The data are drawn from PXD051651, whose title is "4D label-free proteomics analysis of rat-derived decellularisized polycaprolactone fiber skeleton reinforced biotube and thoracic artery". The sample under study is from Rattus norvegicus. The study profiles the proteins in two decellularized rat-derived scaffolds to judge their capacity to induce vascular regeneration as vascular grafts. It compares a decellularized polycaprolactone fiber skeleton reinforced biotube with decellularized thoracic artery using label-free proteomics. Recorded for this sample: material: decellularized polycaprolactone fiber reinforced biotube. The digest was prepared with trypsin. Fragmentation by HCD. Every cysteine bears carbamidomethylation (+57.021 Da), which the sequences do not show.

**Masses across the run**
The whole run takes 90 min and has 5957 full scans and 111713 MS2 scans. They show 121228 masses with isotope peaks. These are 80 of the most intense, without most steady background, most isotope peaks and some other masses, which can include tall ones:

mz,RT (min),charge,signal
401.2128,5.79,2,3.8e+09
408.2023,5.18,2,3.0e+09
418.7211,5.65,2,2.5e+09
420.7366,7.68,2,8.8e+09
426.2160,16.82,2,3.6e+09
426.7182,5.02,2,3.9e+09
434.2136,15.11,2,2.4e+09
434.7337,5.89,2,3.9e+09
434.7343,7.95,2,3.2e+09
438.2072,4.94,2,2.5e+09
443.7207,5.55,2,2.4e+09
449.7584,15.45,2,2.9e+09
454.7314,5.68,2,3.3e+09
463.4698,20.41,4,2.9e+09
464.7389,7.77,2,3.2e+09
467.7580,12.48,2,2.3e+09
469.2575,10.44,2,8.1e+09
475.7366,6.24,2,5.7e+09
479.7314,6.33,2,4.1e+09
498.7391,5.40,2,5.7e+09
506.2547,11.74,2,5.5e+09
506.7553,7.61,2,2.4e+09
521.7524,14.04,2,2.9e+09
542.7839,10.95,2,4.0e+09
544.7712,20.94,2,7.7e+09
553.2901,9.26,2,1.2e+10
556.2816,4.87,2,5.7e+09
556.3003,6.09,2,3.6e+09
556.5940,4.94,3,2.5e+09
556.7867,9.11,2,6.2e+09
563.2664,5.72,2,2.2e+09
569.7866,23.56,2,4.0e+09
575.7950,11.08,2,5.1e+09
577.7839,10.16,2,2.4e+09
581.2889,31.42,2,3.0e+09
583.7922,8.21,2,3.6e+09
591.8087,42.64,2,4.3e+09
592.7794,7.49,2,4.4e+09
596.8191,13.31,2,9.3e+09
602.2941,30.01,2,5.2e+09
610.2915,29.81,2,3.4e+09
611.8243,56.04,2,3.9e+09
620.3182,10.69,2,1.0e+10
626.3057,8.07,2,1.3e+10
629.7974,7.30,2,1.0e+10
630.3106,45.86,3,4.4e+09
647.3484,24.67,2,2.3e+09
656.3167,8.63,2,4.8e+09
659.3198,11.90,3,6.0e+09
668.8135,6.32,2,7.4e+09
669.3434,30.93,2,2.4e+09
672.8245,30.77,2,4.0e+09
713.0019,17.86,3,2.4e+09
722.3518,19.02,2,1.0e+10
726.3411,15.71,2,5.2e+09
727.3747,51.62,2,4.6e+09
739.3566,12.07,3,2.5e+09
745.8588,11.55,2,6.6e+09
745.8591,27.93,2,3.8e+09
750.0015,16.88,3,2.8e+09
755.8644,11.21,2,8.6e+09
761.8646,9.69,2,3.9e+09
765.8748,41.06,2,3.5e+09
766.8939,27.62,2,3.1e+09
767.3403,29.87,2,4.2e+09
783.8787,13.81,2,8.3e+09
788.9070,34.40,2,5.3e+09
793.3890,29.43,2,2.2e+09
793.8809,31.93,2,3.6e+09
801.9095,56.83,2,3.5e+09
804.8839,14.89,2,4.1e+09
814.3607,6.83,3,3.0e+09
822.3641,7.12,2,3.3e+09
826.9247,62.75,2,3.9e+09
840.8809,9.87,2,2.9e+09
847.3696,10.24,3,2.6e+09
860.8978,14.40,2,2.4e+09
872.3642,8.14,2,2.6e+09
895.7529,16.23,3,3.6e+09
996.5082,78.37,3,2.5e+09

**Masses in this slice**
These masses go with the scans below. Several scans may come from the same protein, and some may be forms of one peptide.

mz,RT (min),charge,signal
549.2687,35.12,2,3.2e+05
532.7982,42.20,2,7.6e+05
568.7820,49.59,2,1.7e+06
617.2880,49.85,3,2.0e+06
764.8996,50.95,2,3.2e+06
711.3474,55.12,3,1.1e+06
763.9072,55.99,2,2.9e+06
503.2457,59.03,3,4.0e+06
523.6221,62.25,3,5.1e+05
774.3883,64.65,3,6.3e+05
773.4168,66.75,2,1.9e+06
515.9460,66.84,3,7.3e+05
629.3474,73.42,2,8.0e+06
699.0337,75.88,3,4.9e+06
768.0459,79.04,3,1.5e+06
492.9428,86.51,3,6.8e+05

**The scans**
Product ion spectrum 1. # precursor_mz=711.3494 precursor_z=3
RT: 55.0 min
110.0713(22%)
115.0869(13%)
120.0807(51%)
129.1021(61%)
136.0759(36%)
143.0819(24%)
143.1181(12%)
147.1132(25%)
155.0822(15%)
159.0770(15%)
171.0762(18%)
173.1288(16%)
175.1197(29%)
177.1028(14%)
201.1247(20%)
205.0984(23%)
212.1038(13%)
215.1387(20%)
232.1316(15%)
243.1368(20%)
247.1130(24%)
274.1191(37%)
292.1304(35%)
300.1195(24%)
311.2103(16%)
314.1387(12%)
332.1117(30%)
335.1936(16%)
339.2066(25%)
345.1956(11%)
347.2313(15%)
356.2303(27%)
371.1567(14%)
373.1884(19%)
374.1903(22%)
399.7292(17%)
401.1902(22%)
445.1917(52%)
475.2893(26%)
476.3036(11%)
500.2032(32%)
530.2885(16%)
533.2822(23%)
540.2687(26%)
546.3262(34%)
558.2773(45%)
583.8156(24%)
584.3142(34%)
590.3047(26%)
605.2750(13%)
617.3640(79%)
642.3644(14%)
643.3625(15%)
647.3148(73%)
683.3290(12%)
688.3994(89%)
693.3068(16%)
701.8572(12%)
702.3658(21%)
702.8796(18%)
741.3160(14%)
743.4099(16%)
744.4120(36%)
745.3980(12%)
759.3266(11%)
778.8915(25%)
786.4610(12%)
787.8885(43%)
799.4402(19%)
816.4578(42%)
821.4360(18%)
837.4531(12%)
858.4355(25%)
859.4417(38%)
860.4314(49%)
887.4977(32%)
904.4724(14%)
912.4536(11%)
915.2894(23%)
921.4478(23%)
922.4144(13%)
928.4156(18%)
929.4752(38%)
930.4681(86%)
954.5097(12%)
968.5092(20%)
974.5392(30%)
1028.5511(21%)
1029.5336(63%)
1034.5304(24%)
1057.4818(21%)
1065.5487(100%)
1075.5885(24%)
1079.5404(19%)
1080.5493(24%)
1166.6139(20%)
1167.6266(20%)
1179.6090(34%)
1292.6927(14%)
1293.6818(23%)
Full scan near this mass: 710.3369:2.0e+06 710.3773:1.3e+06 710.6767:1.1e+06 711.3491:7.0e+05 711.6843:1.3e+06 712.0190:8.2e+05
Fragment ions: 147.1132 y1 +K, 347.2313 y3 +SL, 475.2893 y5 +GA, 546.3262 y6 +A, 617.3640 y7 +A, 688.3994 y8 +A, 816.4578 y9 +Q, 887.4977 y10 +A, 974.5392 y11 +S, 1075.5885 y12 +T, 787.8885 y17^2+, 201.1247 b2 +LS, 445.1917 b4 +ED, 558.2773 b5 +L, 928.4156 b9, 1057.4818 b10 +E, 129.1021 y1-H2O, 799.4402 y9-NH3, 399.7292 y9-H2O^2+, 778.8915 y17-H2O^2+, 540.2687 b5-H2O, 173.1288 a2, 300.1195 internal-PSD, 332.1117 internal-SED, 371.1567 internal-PSDA, 500.2032 internal-PSDAE
Putative peptide: LSEDLPSDAETSAQAAAGASLK - 99%
Protein: AHNAK nucleoprotein 2 (Ahnak2, A0A8I6AAE1)
Another precursor seems to contribute: GFSVVADTPELQR (2+, m/z 709.87): 175.1197 y1, 205.0984 b2, 292.1304 b3, 743.4099 y6, 858.4355 y7, 929.4752 y8

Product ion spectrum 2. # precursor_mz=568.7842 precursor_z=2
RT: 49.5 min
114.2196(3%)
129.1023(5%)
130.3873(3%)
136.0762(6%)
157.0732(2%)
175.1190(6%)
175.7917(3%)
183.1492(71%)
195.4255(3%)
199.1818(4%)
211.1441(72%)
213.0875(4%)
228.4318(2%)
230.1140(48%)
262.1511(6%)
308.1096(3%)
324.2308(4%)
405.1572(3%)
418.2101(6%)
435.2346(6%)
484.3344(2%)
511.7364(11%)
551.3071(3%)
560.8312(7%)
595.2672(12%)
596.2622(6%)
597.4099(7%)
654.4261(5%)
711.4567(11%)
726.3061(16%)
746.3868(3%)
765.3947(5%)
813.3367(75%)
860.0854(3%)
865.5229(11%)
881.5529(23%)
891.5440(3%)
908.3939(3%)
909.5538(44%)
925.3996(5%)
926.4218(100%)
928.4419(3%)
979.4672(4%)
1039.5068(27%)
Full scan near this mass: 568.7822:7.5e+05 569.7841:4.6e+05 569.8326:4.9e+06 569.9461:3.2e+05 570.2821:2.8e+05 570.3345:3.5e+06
Fragment ions: 175.1190 y1 +R, 435.2346 y3 +PY, 595.2672 y4 +C, 726.3061 y5 +M, 813.3367 y6 +S, 926.4218 y7 +I, 1039.5068 y8 +L, 211.1441 b2 +PL, 324.2308 b3 +I, 418.2101 y3-NH3, 183.1492 a2, 136.0762 Imm-Y
Putative peptide: PLISMCPYR - 99%
Protein: Decorin (Dcn, Q01129)

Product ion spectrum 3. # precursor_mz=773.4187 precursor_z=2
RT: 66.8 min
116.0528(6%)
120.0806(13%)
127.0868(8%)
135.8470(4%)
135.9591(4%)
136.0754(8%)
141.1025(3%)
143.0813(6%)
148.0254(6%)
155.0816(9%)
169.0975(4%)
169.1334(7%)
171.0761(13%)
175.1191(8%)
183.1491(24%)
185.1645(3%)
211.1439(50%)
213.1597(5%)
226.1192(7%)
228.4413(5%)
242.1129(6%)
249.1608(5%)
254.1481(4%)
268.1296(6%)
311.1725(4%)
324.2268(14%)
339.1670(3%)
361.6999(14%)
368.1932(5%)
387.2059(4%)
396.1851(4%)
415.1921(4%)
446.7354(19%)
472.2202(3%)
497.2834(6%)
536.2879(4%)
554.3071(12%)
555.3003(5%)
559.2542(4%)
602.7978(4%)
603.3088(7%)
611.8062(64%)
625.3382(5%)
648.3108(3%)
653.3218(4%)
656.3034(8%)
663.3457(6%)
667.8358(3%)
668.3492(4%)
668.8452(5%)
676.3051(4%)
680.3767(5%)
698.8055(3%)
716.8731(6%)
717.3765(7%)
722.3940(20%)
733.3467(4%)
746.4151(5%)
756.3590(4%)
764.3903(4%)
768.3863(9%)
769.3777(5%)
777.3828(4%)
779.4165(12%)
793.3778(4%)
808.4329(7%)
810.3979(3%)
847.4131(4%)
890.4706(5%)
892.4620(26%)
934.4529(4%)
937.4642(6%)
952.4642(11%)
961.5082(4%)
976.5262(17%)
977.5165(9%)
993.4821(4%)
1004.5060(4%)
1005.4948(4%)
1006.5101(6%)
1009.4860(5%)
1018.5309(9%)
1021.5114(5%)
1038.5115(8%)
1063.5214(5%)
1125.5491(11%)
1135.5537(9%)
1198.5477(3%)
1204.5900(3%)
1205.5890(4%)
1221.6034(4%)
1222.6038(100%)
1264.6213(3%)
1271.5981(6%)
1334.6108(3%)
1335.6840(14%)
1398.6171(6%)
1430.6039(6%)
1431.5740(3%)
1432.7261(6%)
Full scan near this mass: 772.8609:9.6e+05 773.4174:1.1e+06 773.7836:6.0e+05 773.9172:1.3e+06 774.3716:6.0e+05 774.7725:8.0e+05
Fragment ions: 175.1191 y1 +R, 680.3767 y6, 808.4329 y7 +Q, 937.4642 y8 +E, 1038.5115 y9 +T, 1125.5491 y10 +S, 1222.6038 y11 +P, 611.8062 y11^2+, 1335.6840 y12 +I, 668.3492 y12^2+, 1432.7261 y13 +P, 716.8731 y13^2+, 211.1439 b2 +IP, 324.2268 b3 +I, 663.3457 y6-NH3, 1204.5900 y11-H2O, 1205.5890 y11-NH3, 602.7978 y11-H2O^2+, 1006.5101 b10-H2O, 183.1491 a2, 120.0806 Imm-F, 668.8452 y12^2+ M+1, 717.3765 y13^2+ M+1
Putative peptide: IPIPSTEQGTFSLR - 99%
Protein: Natural resistance-associated macrophage protein 1 (Slc11a1, A6JVU4)

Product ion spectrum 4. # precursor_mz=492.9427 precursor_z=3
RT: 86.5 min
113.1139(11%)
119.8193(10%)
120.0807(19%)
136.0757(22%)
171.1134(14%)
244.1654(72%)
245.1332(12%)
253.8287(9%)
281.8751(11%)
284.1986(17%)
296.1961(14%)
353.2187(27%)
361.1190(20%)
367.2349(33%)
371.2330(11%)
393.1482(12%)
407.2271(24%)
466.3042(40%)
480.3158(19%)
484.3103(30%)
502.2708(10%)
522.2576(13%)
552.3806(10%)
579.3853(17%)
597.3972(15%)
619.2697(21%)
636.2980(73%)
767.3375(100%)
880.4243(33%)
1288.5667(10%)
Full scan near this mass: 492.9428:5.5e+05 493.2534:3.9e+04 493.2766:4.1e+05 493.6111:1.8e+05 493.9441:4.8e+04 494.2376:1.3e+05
Fragment ions: 244.1654 y2 +PK, 407.2271 y3 +Y, 522.2576 y4 +D, 636.2980 y5 +N, 767.3375 y6 +M, 880.4243 y7 +L, 171.1134 b2 +IG, 284.1986 b3 +I, 484.3103 b5 +VT, 597.3972 b6 +I, 619.2697 y5-NH3, 466.3042 b5-H2O, 579.3853 b6-H2O, 245.1332 internal-LM, 361.1190 internal-MND, 136.0757 Imm-Y
Putative peptide: IGIVTILMNDYPK - 99%
Protein: Signal peptidase complex catalytic subunit SEC11A (Sec11a, P42667)

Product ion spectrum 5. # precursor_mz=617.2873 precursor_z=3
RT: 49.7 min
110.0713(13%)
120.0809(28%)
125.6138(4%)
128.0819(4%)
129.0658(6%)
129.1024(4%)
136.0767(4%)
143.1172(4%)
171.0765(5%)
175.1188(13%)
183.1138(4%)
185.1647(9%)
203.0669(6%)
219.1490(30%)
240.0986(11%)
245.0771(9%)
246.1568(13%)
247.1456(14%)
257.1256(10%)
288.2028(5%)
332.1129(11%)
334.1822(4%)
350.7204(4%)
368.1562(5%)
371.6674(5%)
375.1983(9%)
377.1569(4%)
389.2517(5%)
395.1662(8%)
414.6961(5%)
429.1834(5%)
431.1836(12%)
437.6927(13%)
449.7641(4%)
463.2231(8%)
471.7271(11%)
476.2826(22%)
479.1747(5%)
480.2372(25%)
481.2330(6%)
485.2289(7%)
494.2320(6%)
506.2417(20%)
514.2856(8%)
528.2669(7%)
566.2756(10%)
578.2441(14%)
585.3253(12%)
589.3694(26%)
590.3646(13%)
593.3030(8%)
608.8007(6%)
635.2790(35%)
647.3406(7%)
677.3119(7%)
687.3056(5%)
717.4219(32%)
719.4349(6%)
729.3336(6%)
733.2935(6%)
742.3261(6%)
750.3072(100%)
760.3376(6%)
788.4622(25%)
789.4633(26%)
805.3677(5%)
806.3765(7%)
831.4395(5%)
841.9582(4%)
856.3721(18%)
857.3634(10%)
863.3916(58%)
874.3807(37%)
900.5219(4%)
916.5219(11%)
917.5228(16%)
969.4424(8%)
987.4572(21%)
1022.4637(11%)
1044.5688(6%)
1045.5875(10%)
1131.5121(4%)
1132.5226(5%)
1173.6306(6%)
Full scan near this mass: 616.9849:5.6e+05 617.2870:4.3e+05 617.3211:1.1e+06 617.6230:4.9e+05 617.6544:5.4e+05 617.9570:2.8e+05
Fragment ions: 175.1188 y1 +R, 246.1568 y2 +A, 375.1983 y3 +E, 506.2417 y4 +M, 635.2790 y5 +E, 750.3072 y6 +D, 863.3916 y7 +L, 395.1662 b3 +EQH, 760.3376 b8, 874.3807 b9 +N, 437.6927 b9^2+, 987.4572 b10 +I, 494.2320 b10^2+, 240.0986 b2-H2O, 377.1569 b3-H2O, 742.3261 b8-H2O, 371.6674 b8-H2O^2+, 856.3721 b9-H2O, 429.1834 b9-NH3^2+, 969.4424 b10-H2O, 485.2289 b10-H2O^2+, 729.3336 b14-H2O^2+, 245.0771 internal-DE, 110.0713 Imm-H
Putative peptide: EQHPGPGGNILDEMEAR - 99%
Protein: AHNAK nucleoprotein 2 (Ahnak2, A0A8I6AAE1)
Another precursor seems to contribute: VFSDEVQQQAQLSTIR (3+, m/z 616.99): 247.1456 b2, 288.2028 y2, 389.2517 y3, 476.2826 y4, 578.2441 b5, 589.3694 y5, 677.3119 b6, 717.4219 y6, 788.4622 y7, 805.3677 b7, 916.5219 y8, 1132.5226 b10

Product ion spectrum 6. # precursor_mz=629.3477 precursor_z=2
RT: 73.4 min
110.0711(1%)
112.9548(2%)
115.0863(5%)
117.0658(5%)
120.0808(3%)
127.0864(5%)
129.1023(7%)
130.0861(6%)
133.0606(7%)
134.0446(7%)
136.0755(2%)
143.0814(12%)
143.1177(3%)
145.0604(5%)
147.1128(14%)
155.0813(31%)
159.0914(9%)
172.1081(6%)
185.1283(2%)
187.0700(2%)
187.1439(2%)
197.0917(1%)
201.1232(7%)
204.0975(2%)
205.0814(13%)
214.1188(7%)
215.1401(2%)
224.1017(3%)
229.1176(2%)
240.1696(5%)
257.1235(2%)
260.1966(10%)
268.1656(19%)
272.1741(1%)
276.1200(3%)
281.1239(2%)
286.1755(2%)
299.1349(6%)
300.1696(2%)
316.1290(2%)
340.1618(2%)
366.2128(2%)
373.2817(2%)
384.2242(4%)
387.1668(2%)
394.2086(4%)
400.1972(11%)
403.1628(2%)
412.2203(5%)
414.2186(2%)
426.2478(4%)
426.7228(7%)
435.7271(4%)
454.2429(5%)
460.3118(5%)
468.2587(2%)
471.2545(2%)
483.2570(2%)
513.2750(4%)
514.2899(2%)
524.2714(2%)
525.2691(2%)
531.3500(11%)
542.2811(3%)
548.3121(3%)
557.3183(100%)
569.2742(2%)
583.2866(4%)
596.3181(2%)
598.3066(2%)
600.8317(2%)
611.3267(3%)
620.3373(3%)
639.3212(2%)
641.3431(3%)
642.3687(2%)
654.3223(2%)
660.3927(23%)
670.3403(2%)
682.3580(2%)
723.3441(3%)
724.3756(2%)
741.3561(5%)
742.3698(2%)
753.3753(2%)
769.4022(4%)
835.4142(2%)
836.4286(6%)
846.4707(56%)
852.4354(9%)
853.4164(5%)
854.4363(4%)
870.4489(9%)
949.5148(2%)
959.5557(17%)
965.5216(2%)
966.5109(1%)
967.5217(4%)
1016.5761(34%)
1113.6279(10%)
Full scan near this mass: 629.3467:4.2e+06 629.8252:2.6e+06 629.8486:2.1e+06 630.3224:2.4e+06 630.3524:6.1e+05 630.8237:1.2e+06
Fragment ions: 147.1128 y1 +K, 260.1966 y2 +L, 373.2817 y3 +I, 460.3118 y4 +S, 531.3500 y5 +A, 660.3927 y6 +E, 846.4707 y7 +W, 959.5557 y8 +L, 1016.5761 y9 +G, 1113.6279 y10 +P, 557.3183 y10^2+, 600.8317 y11^2+ +S, 145.0604 b2 +GS, 299.1349 b4 +PG, 412.2203 b5 +L, 129.1023 y1-H2O, 130.0861 y1-NH3, 548.3121 y10-H2O^2+, 224.1017 b3-H2O, 281.1239 b4-H2O, 394.2086 b5-H2O, 117.0658 a2, 214.1188 a3, 384.2242 a5, 620.3373 prec-H2O^2+, 127.0864 internal-PG-CO, 155.0813 internal-PG, 201.1232 internal-SI, 268.1656 internal-PGL, 272.1741 internal-LW-CO, 300.1696 internal-LW, 316.1290 internal-WE, 387.1668 internal-WEA, 454.2429 internal-PGLW, 583.2866 internal-PGLWE, 654.3223 internal-PGLWEA, 159.0914 Imm-W
Putative peptide: GSPGLWEASILK - 99%
Protein: AHNAK nucleoprotein 2 (Ahnak2, A0A8I6AAE1)

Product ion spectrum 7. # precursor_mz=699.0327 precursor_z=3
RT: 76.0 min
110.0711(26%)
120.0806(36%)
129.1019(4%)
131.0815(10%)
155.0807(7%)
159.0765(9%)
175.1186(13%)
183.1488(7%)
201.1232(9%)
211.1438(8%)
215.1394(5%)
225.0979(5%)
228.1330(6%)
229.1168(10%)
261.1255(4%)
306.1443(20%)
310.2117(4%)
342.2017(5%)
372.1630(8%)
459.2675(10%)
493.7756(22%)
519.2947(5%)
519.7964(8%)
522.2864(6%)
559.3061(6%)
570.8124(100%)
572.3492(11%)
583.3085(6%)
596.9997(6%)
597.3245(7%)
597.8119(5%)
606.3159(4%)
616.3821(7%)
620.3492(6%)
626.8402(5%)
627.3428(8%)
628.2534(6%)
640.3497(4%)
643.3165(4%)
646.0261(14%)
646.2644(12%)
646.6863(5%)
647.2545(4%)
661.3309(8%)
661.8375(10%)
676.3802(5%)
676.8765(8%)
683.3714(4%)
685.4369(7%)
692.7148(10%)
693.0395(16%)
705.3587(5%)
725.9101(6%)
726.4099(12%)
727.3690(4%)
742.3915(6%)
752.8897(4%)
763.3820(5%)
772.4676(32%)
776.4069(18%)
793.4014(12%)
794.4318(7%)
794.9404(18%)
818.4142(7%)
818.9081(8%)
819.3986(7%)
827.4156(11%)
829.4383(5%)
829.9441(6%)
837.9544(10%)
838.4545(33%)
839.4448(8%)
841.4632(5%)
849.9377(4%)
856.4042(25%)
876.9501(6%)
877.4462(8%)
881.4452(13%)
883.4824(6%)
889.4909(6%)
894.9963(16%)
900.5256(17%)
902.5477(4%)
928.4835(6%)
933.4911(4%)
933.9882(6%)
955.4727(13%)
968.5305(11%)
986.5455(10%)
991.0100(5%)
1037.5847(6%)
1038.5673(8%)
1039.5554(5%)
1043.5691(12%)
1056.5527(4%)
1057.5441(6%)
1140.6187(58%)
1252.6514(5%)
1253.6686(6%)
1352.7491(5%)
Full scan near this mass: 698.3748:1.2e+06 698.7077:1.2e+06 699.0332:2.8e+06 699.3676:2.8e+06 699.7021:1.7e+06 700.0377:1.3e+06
Fragment ions: 175.1186 y1 +R, 616.3821 y5, 776.4069 y6 +C, 889.4909 y7 +L, 986.5455 y8 +P, 493.7756 y8^2+, 1043.5691 y9 +G, 522.2864 y9^2+, 1140.6187 y10 +P, 570.8124 y10^2+, 620.3492 y11^2+ +V, 933.9882 y18^2+, 229.1168 b2 +VE, 646.2644 b7, 856.4042 b9 +PL, 955.4727 b10 +V, 968.5305 y8-H2O, 628.2534 b7-H2O, 201.1232 a2, 310.2117 internal-PLV
Putative peptide: VEGSSADPLVPGPLCTQIVR - 99%
Protein: AHNAK nucleoprotein 2 (Ahnak2, A0A8I6AAE1)

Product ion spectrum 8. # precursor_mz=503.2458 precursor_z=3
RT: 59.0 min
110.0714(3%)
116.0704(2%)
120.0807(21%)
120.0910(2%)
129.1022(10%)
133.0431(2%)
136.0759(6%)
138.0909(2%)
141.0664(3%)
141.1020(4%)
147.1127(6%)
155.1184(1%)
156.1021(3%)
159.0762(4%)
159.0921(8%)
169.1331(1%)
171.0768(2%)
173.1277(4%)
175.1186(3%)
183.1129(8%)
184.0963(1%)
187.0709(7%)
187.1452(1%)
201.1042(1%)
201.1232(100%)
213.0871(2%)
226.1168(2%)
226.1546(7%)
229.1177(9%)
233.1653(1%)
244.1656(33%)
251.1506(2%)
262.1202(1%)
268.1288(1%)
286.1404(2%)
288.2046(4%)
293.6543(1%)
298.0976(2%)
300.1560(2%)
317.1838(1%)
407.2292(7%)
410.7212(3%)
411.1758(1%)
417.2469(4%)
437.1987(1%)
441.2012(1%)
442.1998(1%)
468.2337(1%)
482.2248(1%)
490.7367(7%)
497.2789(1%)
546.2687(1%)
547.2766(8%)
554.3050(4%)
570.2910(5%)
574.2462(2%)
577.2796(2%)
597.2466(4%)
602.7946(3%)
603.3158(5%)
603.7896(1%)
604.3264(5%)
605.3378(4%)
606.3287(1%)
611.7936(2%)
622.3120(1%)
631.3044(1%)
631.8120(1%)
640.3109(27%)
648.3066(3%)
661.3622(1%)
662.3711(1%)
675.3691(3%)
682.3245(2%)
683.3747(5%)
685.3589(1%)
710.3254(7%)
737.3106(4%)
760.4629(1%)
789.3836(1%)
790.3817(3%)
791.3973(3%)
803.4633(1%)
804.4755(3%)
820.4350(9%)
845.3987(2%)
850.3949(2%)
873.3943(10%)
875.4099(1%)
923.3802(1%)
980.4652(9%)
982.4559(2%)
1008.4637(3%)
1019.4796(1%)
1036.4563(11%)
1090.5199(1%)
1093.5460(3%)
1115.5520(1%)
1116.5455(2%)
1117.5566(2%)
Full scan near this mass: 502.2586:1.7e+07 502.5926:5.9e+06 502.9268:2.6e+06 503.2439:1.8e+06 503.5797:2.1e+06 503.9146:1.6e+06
Fragment ions: 147.1127 y1 +K, 244.1656 y2 +P, 407.2292 y3 +Y, 570.2910 y4 +Y, 683.3747 y5 +L, 820.4350 y6 +H, 410.7212 y6^2+, 980.4652 y7 +C, 490.7367 y7^2+, 1093.5460 y8 +I, 547.2766 y8^2+, 611.7936 y9^2+ +E, 640.3109 y10^2+ +G, 229.1177 b2 +DL, 286.1404 b3 +G, 129.1022 y1-H2O, 226.1546 y2-H2O, 482.2248 y7-NH3^2+, 602.7946 y9-H2O^2+, 631.3044 y10-H2O^2+, 268.1288 b3-H2O, 201.1232 a2, 159.0762 internal-GE-CO, 187.0709 internal-GE, 251.1506 internal-HL, 298.0976 internal-CH, 300.1560 internal-LGE, 574.2462 internal-CHLY, 577.2796 internal-HLYY, 110.0714 Imm-H, 133.0431 Imm-C(cam), 136.0759 Imm-Y, 631.8120 y10-H2O^2+ M+1
Putative peptide: DLGEICHLYYPK - 99%
Protein: Natural resistance-associated macrophage protein 1 (Slc11a1, A6JVU4)

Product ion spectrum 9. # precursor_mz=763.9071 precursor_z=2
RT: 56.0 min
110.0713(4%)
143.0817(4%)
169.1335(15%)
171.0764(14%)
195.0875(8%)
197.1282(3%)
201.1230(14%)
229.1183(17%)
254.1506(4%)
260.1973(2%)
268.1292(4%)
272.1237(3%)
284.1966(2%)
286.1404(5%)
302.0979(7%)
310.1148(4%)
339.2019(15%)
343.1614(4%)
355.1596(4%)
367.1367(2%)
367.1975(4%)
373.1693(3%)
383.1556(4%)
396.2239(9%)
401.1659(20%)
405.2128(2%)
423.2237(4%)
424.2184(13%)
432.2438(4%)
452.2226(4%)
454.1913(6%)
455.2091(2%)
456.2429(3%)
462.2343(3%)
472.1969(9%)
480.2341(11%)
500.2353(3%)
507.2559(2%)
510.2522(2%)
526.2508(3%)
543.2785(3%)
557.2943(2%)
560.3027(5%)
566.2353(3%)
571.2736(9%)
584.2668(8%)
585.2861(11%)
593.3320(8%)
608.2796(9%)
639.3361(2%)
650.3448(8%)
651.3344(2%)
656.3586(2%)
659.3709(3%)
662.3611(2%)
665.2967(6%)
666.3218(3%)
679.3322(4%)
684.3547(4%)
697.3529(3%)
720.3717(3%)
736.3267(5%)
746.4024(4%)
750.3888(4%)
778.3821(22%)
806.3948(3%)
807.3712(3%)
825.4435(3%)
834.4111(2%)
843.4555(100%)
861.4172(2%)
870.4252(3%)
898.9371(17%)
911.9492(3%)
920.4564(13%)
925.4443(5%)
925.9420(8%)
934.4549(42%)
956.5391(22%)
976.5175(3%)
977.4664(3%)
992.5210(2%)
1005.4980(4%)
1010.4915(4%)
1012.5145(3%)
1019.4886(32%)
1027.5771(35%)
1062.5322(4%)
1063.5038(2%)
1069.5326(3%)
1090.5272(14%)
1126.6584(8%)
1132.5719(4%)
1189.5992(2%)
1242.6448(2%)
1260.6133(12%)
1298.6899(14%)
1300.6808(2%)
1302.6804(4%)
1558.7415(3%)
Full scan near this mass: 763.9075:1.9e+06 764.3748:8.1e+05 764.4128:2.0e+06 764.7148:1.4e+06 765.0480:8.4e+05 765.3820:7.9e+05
Fragment ions: 260.1973 y2 +LK, 432.2438 y4 +GD, 560.3027 y5 +Q, 659.3709 y6 +V, 746.4024 y7 +S, 843.4555 y8 +P, 956.5391 y9 +L, 1027.5771 y10 +A, 1298.6899 y13 +GDV, 229.1183 b2 +VE, 286.1404 b3 +G, 401.1659 b4 +D, 500.2353 b5 +V, 571.2736 b6 +A, 684.3547 b7 +L, 543.2785 y5-NH3, 825.4435 y8-H2O, 268.1292 b3-H2O, 383.1556 b4-H2O, 201.1230 a2, 373.1693 a4, 656.3586 a7, 272.1237 internal-GDV, 284.1966 internal-VAL, 302.0979 internal-EGD, 343.1614 internal-GDVA, 584.2668 internal-PSVQGD
Putative peptide: VEGDVALPSVQGDLK - 99%
Protein: AHNAK nucleoprotein 2 (Ahnak2, A0A8I6AAE1)

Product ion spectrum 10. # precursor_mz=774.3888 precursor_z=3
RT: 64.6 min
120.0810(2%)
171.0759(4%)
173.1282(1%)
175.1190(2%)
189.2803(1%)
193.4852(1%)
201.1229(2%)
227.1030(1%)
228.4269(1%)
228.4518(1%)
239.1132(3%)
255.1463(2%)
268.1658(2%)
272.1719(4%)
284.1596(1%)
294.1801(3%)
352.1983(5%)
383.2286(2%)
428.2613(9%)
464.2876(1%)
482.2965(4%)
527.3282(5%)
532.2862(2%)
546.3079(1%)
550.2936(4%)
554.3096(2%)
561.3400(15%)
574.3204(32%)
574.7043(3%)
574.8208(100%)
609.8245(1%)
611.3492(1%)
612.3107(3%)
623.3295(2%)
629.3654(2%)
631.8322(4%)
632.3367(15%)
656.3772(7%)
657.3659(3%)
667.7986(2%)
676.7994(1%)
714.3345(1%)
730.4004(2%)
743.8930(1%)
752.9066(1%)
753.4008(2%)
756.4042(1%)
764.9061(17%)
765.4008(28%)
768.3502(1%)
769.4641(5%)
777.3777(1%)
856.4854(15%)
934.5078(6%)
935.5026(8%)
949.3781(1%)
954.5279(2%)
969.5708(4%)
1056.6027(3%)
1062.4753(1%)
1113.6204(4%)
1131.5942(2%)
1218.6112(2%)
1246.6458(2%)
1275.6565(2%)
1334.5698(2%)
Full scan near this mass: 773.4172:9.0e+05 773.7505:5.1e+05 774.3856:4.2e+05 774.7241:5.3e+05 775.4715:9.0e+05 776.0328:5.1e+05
Fragment ions: 175.1190 y1 +R, 428.2613 y4 +PGV, 527.3282 y5 +V, 656.3772 y6 +E, 769.4641 y7 +L, 856.4854 y8 +S, 969.5708 y9 +I, 1056.6027 y10 +S, 1113.6204 y11 +G, 239.1132 b2 +TH, 352.1983 b3 +L, 550.2936 b5 +PT, 676.7994 b13^2+, 532.2862 b5-H2O, 1062.4753 b10-H2O, 1334.5698 b13-H2O, 667.7986 b13-H2O^2+, 768.3502 b15-NH3^2+
Putative peptide: THLPTPECGSQGSISLEVPGVR - 99%
Protein: AHNAK nucleoprotein 2 (Ahnak2, A0A8I6AAE1)

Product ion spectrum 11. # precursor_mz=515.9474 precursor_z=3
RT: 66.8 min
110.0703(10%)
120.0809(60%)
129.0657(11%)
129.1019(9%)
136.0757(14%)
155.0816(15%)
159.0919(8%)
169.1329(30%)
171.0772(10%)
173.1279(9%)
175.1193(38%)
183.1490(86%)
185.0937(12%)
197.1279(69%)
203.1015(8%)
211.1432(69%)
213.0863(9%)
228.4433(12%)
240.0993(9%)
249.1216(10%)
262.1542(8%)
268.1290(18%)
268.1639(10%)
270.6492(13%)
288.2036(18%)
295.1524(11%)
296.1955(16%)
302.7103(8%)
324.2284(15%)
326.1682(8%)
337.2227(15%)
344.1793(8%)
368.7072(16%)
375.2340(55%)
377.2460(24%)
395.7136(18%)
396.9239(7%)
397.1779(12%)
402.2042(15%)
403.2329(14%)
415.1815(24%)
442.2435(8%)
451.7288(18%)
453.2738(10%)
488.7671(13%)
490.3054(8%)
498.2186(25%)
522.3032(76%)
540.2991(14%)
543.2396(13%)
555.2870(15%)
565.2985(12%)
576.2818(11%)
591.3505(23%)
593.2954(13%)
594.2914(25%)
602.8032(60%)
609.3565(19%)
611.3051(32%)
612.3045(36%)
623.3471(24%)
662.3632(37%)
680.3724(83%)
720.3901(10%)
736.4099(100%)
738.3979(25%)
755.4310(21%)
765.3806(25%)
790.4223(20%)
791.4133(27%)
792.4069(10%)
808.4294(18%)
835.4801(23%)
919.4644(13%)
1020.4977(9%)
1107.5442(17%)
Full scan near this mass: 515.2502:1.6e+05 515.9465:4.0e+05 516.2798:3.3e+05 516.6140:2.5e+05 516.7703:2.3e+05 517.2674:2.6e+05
Same neutral mass as scan 3, at another charge and at about the same time. The peaks in common include scan 3's b2, b3, y1, y6 and y7.
Fragment ions: 175.1193 y1 +R, 288.2036 y2 +L, 375.2340 y3 +S, 522.3032 y4 +F, 623.3471 y5 +T, 680.3724 y6 +G, 808.4294 y7 +Q, 211.1432 b2 +IP, 324.2284 b3 +I, 609.3565 b6 +PST, 738.3979 b7 +E, 662.3632 y6-H2O, 790.4223 y7-H2O, 791.4133 y7-NH3, 395.7136 y7-H2O^2+, 919.4644 y8-H2O, 1020.4977 y9-H2O, 1107.5442 y10-H2O, 602.8032 y11-H2O^2+, 490.3054 b5-H2O, 591.3505 b6-H2O, 720.3901 b7-H2O, 183.1490 a2, 185.0937 internal-PS, 249.1216 internal-TF, 415.1815 internal-PSTE, 543.2396 internal-PSTEQ, 120.0809 Imm-F
Putative peptide: IPIPSTEQGTFSLR - 99%
Protein: Natural resistance-associated macrophage protein 1 (Slc11a1, A6JVU4)

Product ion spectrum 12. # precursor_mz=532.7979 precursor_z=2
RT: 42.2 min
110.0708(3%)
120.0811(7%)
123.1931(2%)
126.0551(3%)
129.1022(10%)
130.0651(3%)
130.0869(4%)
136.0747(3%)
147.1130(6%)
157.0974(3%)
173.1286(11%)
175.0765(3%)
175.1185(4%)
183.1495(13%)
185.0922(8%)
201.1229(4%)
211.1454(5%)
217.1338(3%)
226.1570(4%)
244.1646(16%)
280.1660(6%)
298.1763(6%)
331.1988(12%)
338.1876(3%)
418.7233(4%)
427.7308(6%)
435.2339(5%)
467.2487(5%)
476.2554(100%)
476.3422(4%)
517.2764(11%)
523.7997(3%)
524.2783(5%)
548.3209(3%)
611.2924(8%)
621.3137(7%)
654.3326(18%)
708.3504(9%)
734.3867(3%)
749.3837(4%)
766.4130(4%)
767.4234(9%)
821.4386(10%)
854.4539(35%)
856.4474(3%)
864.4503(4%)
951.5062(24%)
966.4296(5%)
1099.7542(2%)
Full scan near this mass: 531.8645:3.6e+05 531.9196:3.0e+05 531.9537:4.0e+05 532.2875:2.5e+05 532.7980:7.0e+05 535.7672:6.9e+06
Fragment ions: 147.1130 y1 +K, 244.1646 y2 +P, 331.1988 y3 +S, 517.2764 y4 +W, 654.3326 y5 +H, 767.4234 y6 +L, 854.4539 y7 +S, 427.7308 y7^2+, 951.5062 y8 +P, 476.2554 y8^2+, 211.1454 b2 +LP, 298.1763 b3 +S, 548.3209 b5 +LH, 734.3867 b6 +W, 821.4386 b7 +S, 129.1022 y1-H2O, 130.0869 y1-NH3, 226.1570 y2-H2O, 418.7233 y7-H2O^2+, 467.2487 y8-H2O^2+, 280.1660 b3-H2O, 183.1495 a2, 523.7997 prec-H2O^2+, 524.2783 prec-NH3^2+, 157.0974 internal-PS-CO, 173.1286 internal-SL-CO, 185.0922 internal-PS, 201.1229 internal-SL, 435.2339 internal-PSLH, 621.3137 internal-PSLHW, 708.3504 internal-PSLHWS, 110.0708 Imm-H
Putative peptide: LPSLHWSPK - 99%
Protein: AHNAK nucleoprotein 2 (Ahnak2, A0A8I6AAE1)

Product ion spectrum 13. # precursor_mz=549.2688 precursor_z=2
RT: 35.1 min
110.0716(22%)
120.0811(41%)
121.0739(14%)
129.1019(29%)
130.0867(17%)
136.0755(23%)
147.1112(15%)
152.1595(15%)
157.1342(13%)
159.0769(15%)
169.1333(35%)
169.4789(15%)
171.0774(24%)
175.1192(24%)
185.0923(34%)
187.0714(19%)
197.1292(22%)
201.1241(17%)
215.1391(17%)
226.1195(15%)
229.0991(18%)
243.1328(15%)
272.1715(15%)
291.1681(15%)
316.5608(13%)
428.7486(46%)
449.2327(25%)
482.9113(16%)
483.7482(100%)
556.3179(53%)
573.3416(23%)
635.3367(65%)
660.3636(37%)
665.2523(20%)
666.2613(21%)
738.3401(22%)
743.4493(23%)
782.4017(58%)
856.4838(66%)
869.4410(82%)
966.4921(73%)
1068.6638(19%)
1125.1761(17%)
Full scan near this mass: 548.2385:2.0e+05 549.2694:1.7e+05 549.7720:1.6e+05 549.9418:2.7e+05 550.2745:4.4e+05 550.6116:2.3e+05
Fragment ions: 147.1112 y1 +K, 291.1681 y3 +SG, 449.2327 y5 +SA, 635.3367 y7 +SV, 782.4017 y8 +F, 869.4410 y9 +S, 966.4921 y10 +P, 483.7482 y10^2+, 229.0991 b2 +MP, 129.1019 y1-H2O, 130.0867 y1-NH3, 159.0769 internal-SA, 185.0923 internal-PS, 120.0811 Imm-F
Putative peptide: MPSFSVSASGK - 99%
Protein: AHNAK nucleoprotein 2 (Ahnak2, A0A8I6AAE1)

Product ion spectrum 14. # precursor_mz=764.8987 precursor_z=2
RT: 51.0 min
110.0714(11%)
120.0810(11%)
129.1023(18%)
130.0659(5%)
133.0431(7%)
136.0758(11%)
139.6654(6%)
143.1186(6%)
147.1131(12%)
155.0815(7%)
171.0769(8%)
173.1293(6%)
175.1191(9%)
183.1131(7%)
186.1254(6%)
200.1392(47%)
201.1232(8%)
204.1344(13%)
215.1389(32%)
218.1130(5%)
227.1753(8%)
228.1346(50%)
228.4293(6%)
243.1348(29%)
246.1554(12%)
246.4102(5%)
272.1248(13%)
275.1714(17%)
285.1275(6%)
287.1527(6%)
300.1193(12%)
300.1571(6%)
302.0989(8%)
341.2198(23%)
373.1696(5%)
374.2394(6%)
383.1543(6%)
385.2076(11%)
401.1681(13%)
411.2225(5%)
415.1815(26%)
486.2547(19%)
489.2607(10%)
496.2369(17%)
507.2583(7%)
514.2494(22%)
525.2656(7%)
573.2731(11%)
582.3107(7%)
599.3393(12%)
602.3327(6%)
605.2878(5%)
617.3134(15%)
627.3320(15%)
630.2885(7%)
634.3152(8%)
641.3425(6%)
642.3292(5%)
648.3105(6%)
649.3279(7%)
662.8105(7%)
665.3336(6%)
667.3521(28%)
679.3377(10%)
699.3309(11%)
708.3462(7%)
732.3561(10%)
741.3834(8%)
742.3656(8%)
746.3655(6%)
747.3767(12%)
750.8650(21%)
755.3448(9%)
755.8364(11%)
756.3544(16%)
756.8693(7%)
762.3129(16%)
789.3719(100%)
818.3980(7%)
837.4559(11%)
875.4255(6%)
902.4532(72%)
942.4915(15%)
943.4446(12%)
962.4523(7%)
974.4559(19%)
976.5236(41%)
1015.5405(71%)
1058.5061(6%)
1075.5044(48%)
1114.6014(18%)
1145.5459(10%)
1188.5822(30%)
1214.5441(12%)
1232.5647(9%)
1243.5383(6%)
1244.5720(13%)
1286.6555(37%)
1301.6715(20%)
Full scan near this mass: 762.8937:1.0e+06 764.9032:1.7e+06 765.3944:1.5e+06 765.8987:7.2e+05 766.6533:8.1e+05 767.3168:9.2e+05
Fragment ions: 147.1131 y1 +K, 204.1344 y2 +G, 275.1714 y3 +A, 374.2394 y4 +V, 489.2607 y5 +D, 617.3134 y6 +Q, 732.3561 y7 +D, 789.3719 y8 +G, 902.4532 y9 +L, 1015.5405 y10 +L, 1114.6014 y11 +V, 1286.6555 y13 +GD, 708.3462 y14^2+ +E, 243.1348 b2 +LE, 300.1571 b3 +G, 415.1815 b4 +D, 514.2494 b5 +V, 627.3320 b6 +L, 129.1023 y1-H2O, 186.1254 y2-H2O, 496.2369 b5-H2O, 215.1389 a2, 486.2547 a5, 599.3393 a6, 228.1346 internal-VAG, 272.1248 internal-GDV, 302.0989 internal-EGD, 385.2076 internal-GDVL, 401.1681 internal-EGDV
Putative peptide: LEGDVLLGDQDVAGK - 99%
Protein: AHNAK nucleoprotein 2 (Ahnak2, A0A8I6AAE1)

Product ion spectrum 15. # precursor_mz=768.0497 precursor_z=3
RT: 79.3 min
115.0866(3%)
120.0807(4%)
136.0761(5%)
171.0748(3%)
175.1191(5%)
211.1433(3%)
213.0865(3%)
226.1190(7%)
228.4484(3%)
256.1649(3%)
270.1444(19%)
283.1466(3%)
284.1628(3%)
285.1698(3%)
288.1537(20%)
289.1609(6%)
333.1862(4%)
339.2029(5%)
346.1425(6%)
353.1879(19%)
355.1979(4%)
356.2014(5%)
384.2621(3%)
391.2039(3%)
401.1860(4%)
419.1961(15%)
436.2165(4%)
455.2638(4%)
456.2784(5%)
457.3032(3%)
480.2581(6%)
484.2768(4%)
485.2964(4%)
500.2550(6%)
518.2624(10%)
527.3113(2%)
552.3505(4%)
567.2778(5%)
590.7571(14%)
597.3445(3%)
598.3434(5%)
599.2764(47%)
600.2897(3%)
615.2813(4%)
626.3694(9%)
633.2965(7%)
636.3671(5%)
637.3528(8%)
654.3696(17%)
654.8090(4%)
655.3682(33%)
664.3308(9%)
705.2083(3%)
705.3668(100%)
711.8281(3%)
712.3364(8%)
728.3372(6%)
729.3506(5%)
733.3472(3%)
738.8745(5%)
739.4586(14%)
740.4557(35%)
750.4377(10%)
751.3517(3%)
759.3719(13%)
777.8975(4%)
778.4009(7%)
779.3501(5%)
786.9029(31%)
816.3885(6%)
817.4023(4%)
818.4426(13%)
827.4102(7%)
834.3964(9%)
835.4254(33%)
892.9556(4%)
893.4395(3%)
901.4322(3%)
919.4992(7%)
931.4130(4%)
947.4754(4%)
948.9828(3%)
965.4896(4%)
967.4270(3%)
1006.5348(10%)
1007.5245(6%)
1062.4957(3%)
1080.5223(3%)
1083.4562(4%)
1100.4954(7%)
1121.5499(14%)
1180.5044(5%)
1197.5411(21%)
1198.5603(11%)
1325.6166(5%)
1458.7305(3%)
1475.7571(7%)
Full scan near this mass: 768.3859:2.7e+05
Fragment ions: 175.1191 y1 +R, 333.1862 y3 +SA, 480.2581 y4 +F, 705.3668 y6 +PQ, 353.1879 y6^2+, 818.4426 y7 +L, 919.4992 y8 +T, 1006.5348 y9 +S, 1121.5499 y10 +D, 1475.7571 y14, 786.9029 y15^2+ +P, 835.4254 y16^2+ +P, 892.9556 y17^2+ +D, 288.1537 b3 +SSI, 419.1961 b4 +M, 518.2624 b5 +V, 633.2965 b6 +D, 827.4102 b8 +PP, 1458.7305 y14-NH3, 777.8975 y15-H2O^2+, 778.4009 y15-NH3^2+, 270.1444 b3-H2O, 401.1860 b4-H2O, 500.2550 b5-H2O, 615.2813 b6-H2O, 712.3364 b7-H2O, 391.2039 a4, 211.1433 internal-LP, 213.0865 internal-DP, 226.1190 internal-PQ, 339.2029 internal-LPQ, 346.1425 internal-MVD, 355.1979 internal-PGSL, 436.2165 internal-PPPGS, 567.2778 internal-PPGSLD, 120.0807 Imm-F
Putative peptide: SSIMVDPPPGSLDSTLPQFSAR - 99%
Protein: AHNAK nucleoprotein 2 (Ahnak2, A0A8I6AAE1)

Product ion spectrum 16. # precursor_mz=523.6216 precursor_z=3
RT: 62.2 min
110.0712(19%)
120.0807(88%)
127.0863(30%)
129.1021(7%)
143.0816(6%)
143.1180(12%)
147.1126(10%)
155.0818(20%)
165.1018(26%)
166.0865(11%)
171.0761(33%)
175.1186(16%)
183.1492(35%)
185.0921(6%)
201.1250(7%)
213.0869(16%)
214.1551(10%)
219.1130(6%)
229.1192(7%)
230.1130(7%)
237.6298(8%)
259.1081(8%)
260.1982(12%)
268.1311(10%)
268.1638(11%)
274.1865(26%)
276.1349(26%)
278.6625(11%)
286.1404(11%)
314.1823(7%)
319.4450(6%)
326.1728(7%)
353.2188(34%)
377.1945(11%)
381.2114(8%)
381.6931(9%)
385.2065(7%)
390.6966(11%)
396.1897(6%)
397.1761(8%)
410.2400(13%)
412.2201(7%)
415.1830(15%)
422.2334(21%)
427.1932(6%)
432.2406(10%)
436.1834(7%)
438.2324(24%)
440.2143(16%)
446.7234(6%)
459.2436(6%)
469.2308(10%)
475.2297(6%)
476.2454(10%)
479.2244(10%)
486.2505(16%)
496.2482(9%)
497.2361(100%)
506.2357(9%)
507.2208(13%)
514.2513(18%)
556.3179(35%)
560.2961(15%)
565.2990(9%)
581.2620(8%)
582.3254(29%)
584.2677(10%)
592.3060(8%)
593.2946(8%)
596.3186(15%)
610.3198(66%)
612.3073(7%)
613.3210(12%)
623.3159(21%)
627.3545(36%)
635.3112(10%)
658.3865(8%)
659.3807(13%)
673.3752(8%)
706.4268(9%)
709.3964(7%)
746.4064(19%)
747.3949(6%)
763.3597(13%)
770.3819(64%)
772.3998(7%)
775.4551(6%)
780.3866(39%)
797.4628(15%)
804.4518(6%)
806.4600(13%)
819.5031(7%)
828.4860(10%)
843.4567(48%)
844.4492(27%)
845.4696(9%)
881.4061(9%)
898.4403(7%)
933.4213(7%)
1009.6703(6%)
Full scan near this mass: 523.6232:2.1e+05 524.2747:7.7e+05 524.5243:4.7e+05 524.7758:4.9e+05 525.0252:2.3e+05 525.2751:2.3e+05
Fragment ions: 147.1126 y1 +K, 260.1982 y2 +L, 432.2406 y4 +GD, 659.3807 y6 +VQ, 746.4064 y7 +S, 843.4567 y8 +P, 422.2334 y8^2+, 229.1192 b2 +VE, 286.1404 b3 +G, 415.1830 b4 +E, 514.2513 b5 +V, 613.3210 b6 +V, 129.1021 y1-H2O, 268.1311 b3-H2O, 397.1761 b4-H2O, 201.1250 a2
Putative peptide: VEGEVVLPSVQGDLK - 99%
Protein: AHNAK nucleoprotein 2 (Ahnak2, A0A8I6AAE1)

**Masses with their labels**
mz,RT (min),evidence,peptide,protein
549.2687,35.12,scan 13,MPSFSVSASGK,Ahnak2
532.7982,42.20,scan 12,LPSLHWSPK,Ahnak2
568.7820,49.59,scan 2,PLISMCPYR,Dcn
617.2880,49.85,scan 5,EQHPGPGGNILDEMEAR,Ahnak2
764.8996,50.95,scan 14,LEGDVLLGDQDVAGK,Ahnak2
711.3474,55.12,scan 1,LSEDLPSDAETSAQAAAGASLK,Ahnak2
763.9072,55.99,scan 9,VEGDVALPSVQGDLK,Ahnak2
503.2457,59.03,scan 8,DLGEICHLYYPK,Slc11a1
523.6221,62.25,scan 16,VEGEVVLPSVQGDLK,Ahnak2
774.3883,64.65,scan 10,THLPTPECGSQGSISLEVPGVR,Ahnak2
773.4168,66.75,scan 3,IPIPSTEQGTFSLR,Slc11a1
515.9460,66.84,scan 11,IPIPSTEQGTFSLR,Slc11a1
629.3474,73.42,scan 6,GSPGLWEASILK,Ahnak2
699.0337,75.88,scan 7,VEGSSADPLVPGPLCTQIVR,Ahnak2
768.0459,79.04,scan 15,SSIMVDPPPGSLDSTLPQFSAR,Ahnak2
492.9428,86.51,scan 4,IGIVTILMNDYPK,Sec11a

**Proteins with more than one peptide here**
- Scans 1, 5, 6, 7, 9, 10, 12, 13, 14, 15 and 16: 11 peptides of AHNAK nucleoprotein 2 (Ahnak2, A0A8I6AAE1). These scans cover residues 432-446, 560-574, 585-595, 609-623, 1674-1695, 6522-6543, 6634-6642, 6958-6979, 6993-7009, 7090-7101 and 7146-7165 of its 7434 residues.
- Scans 3, 8 and 11: 2 peptides of Natural resistance-associated macrophage protein 1 (Slc11a1, A6JVU4). These scans cover residues 40-53 and 117-128 of its 548 residues.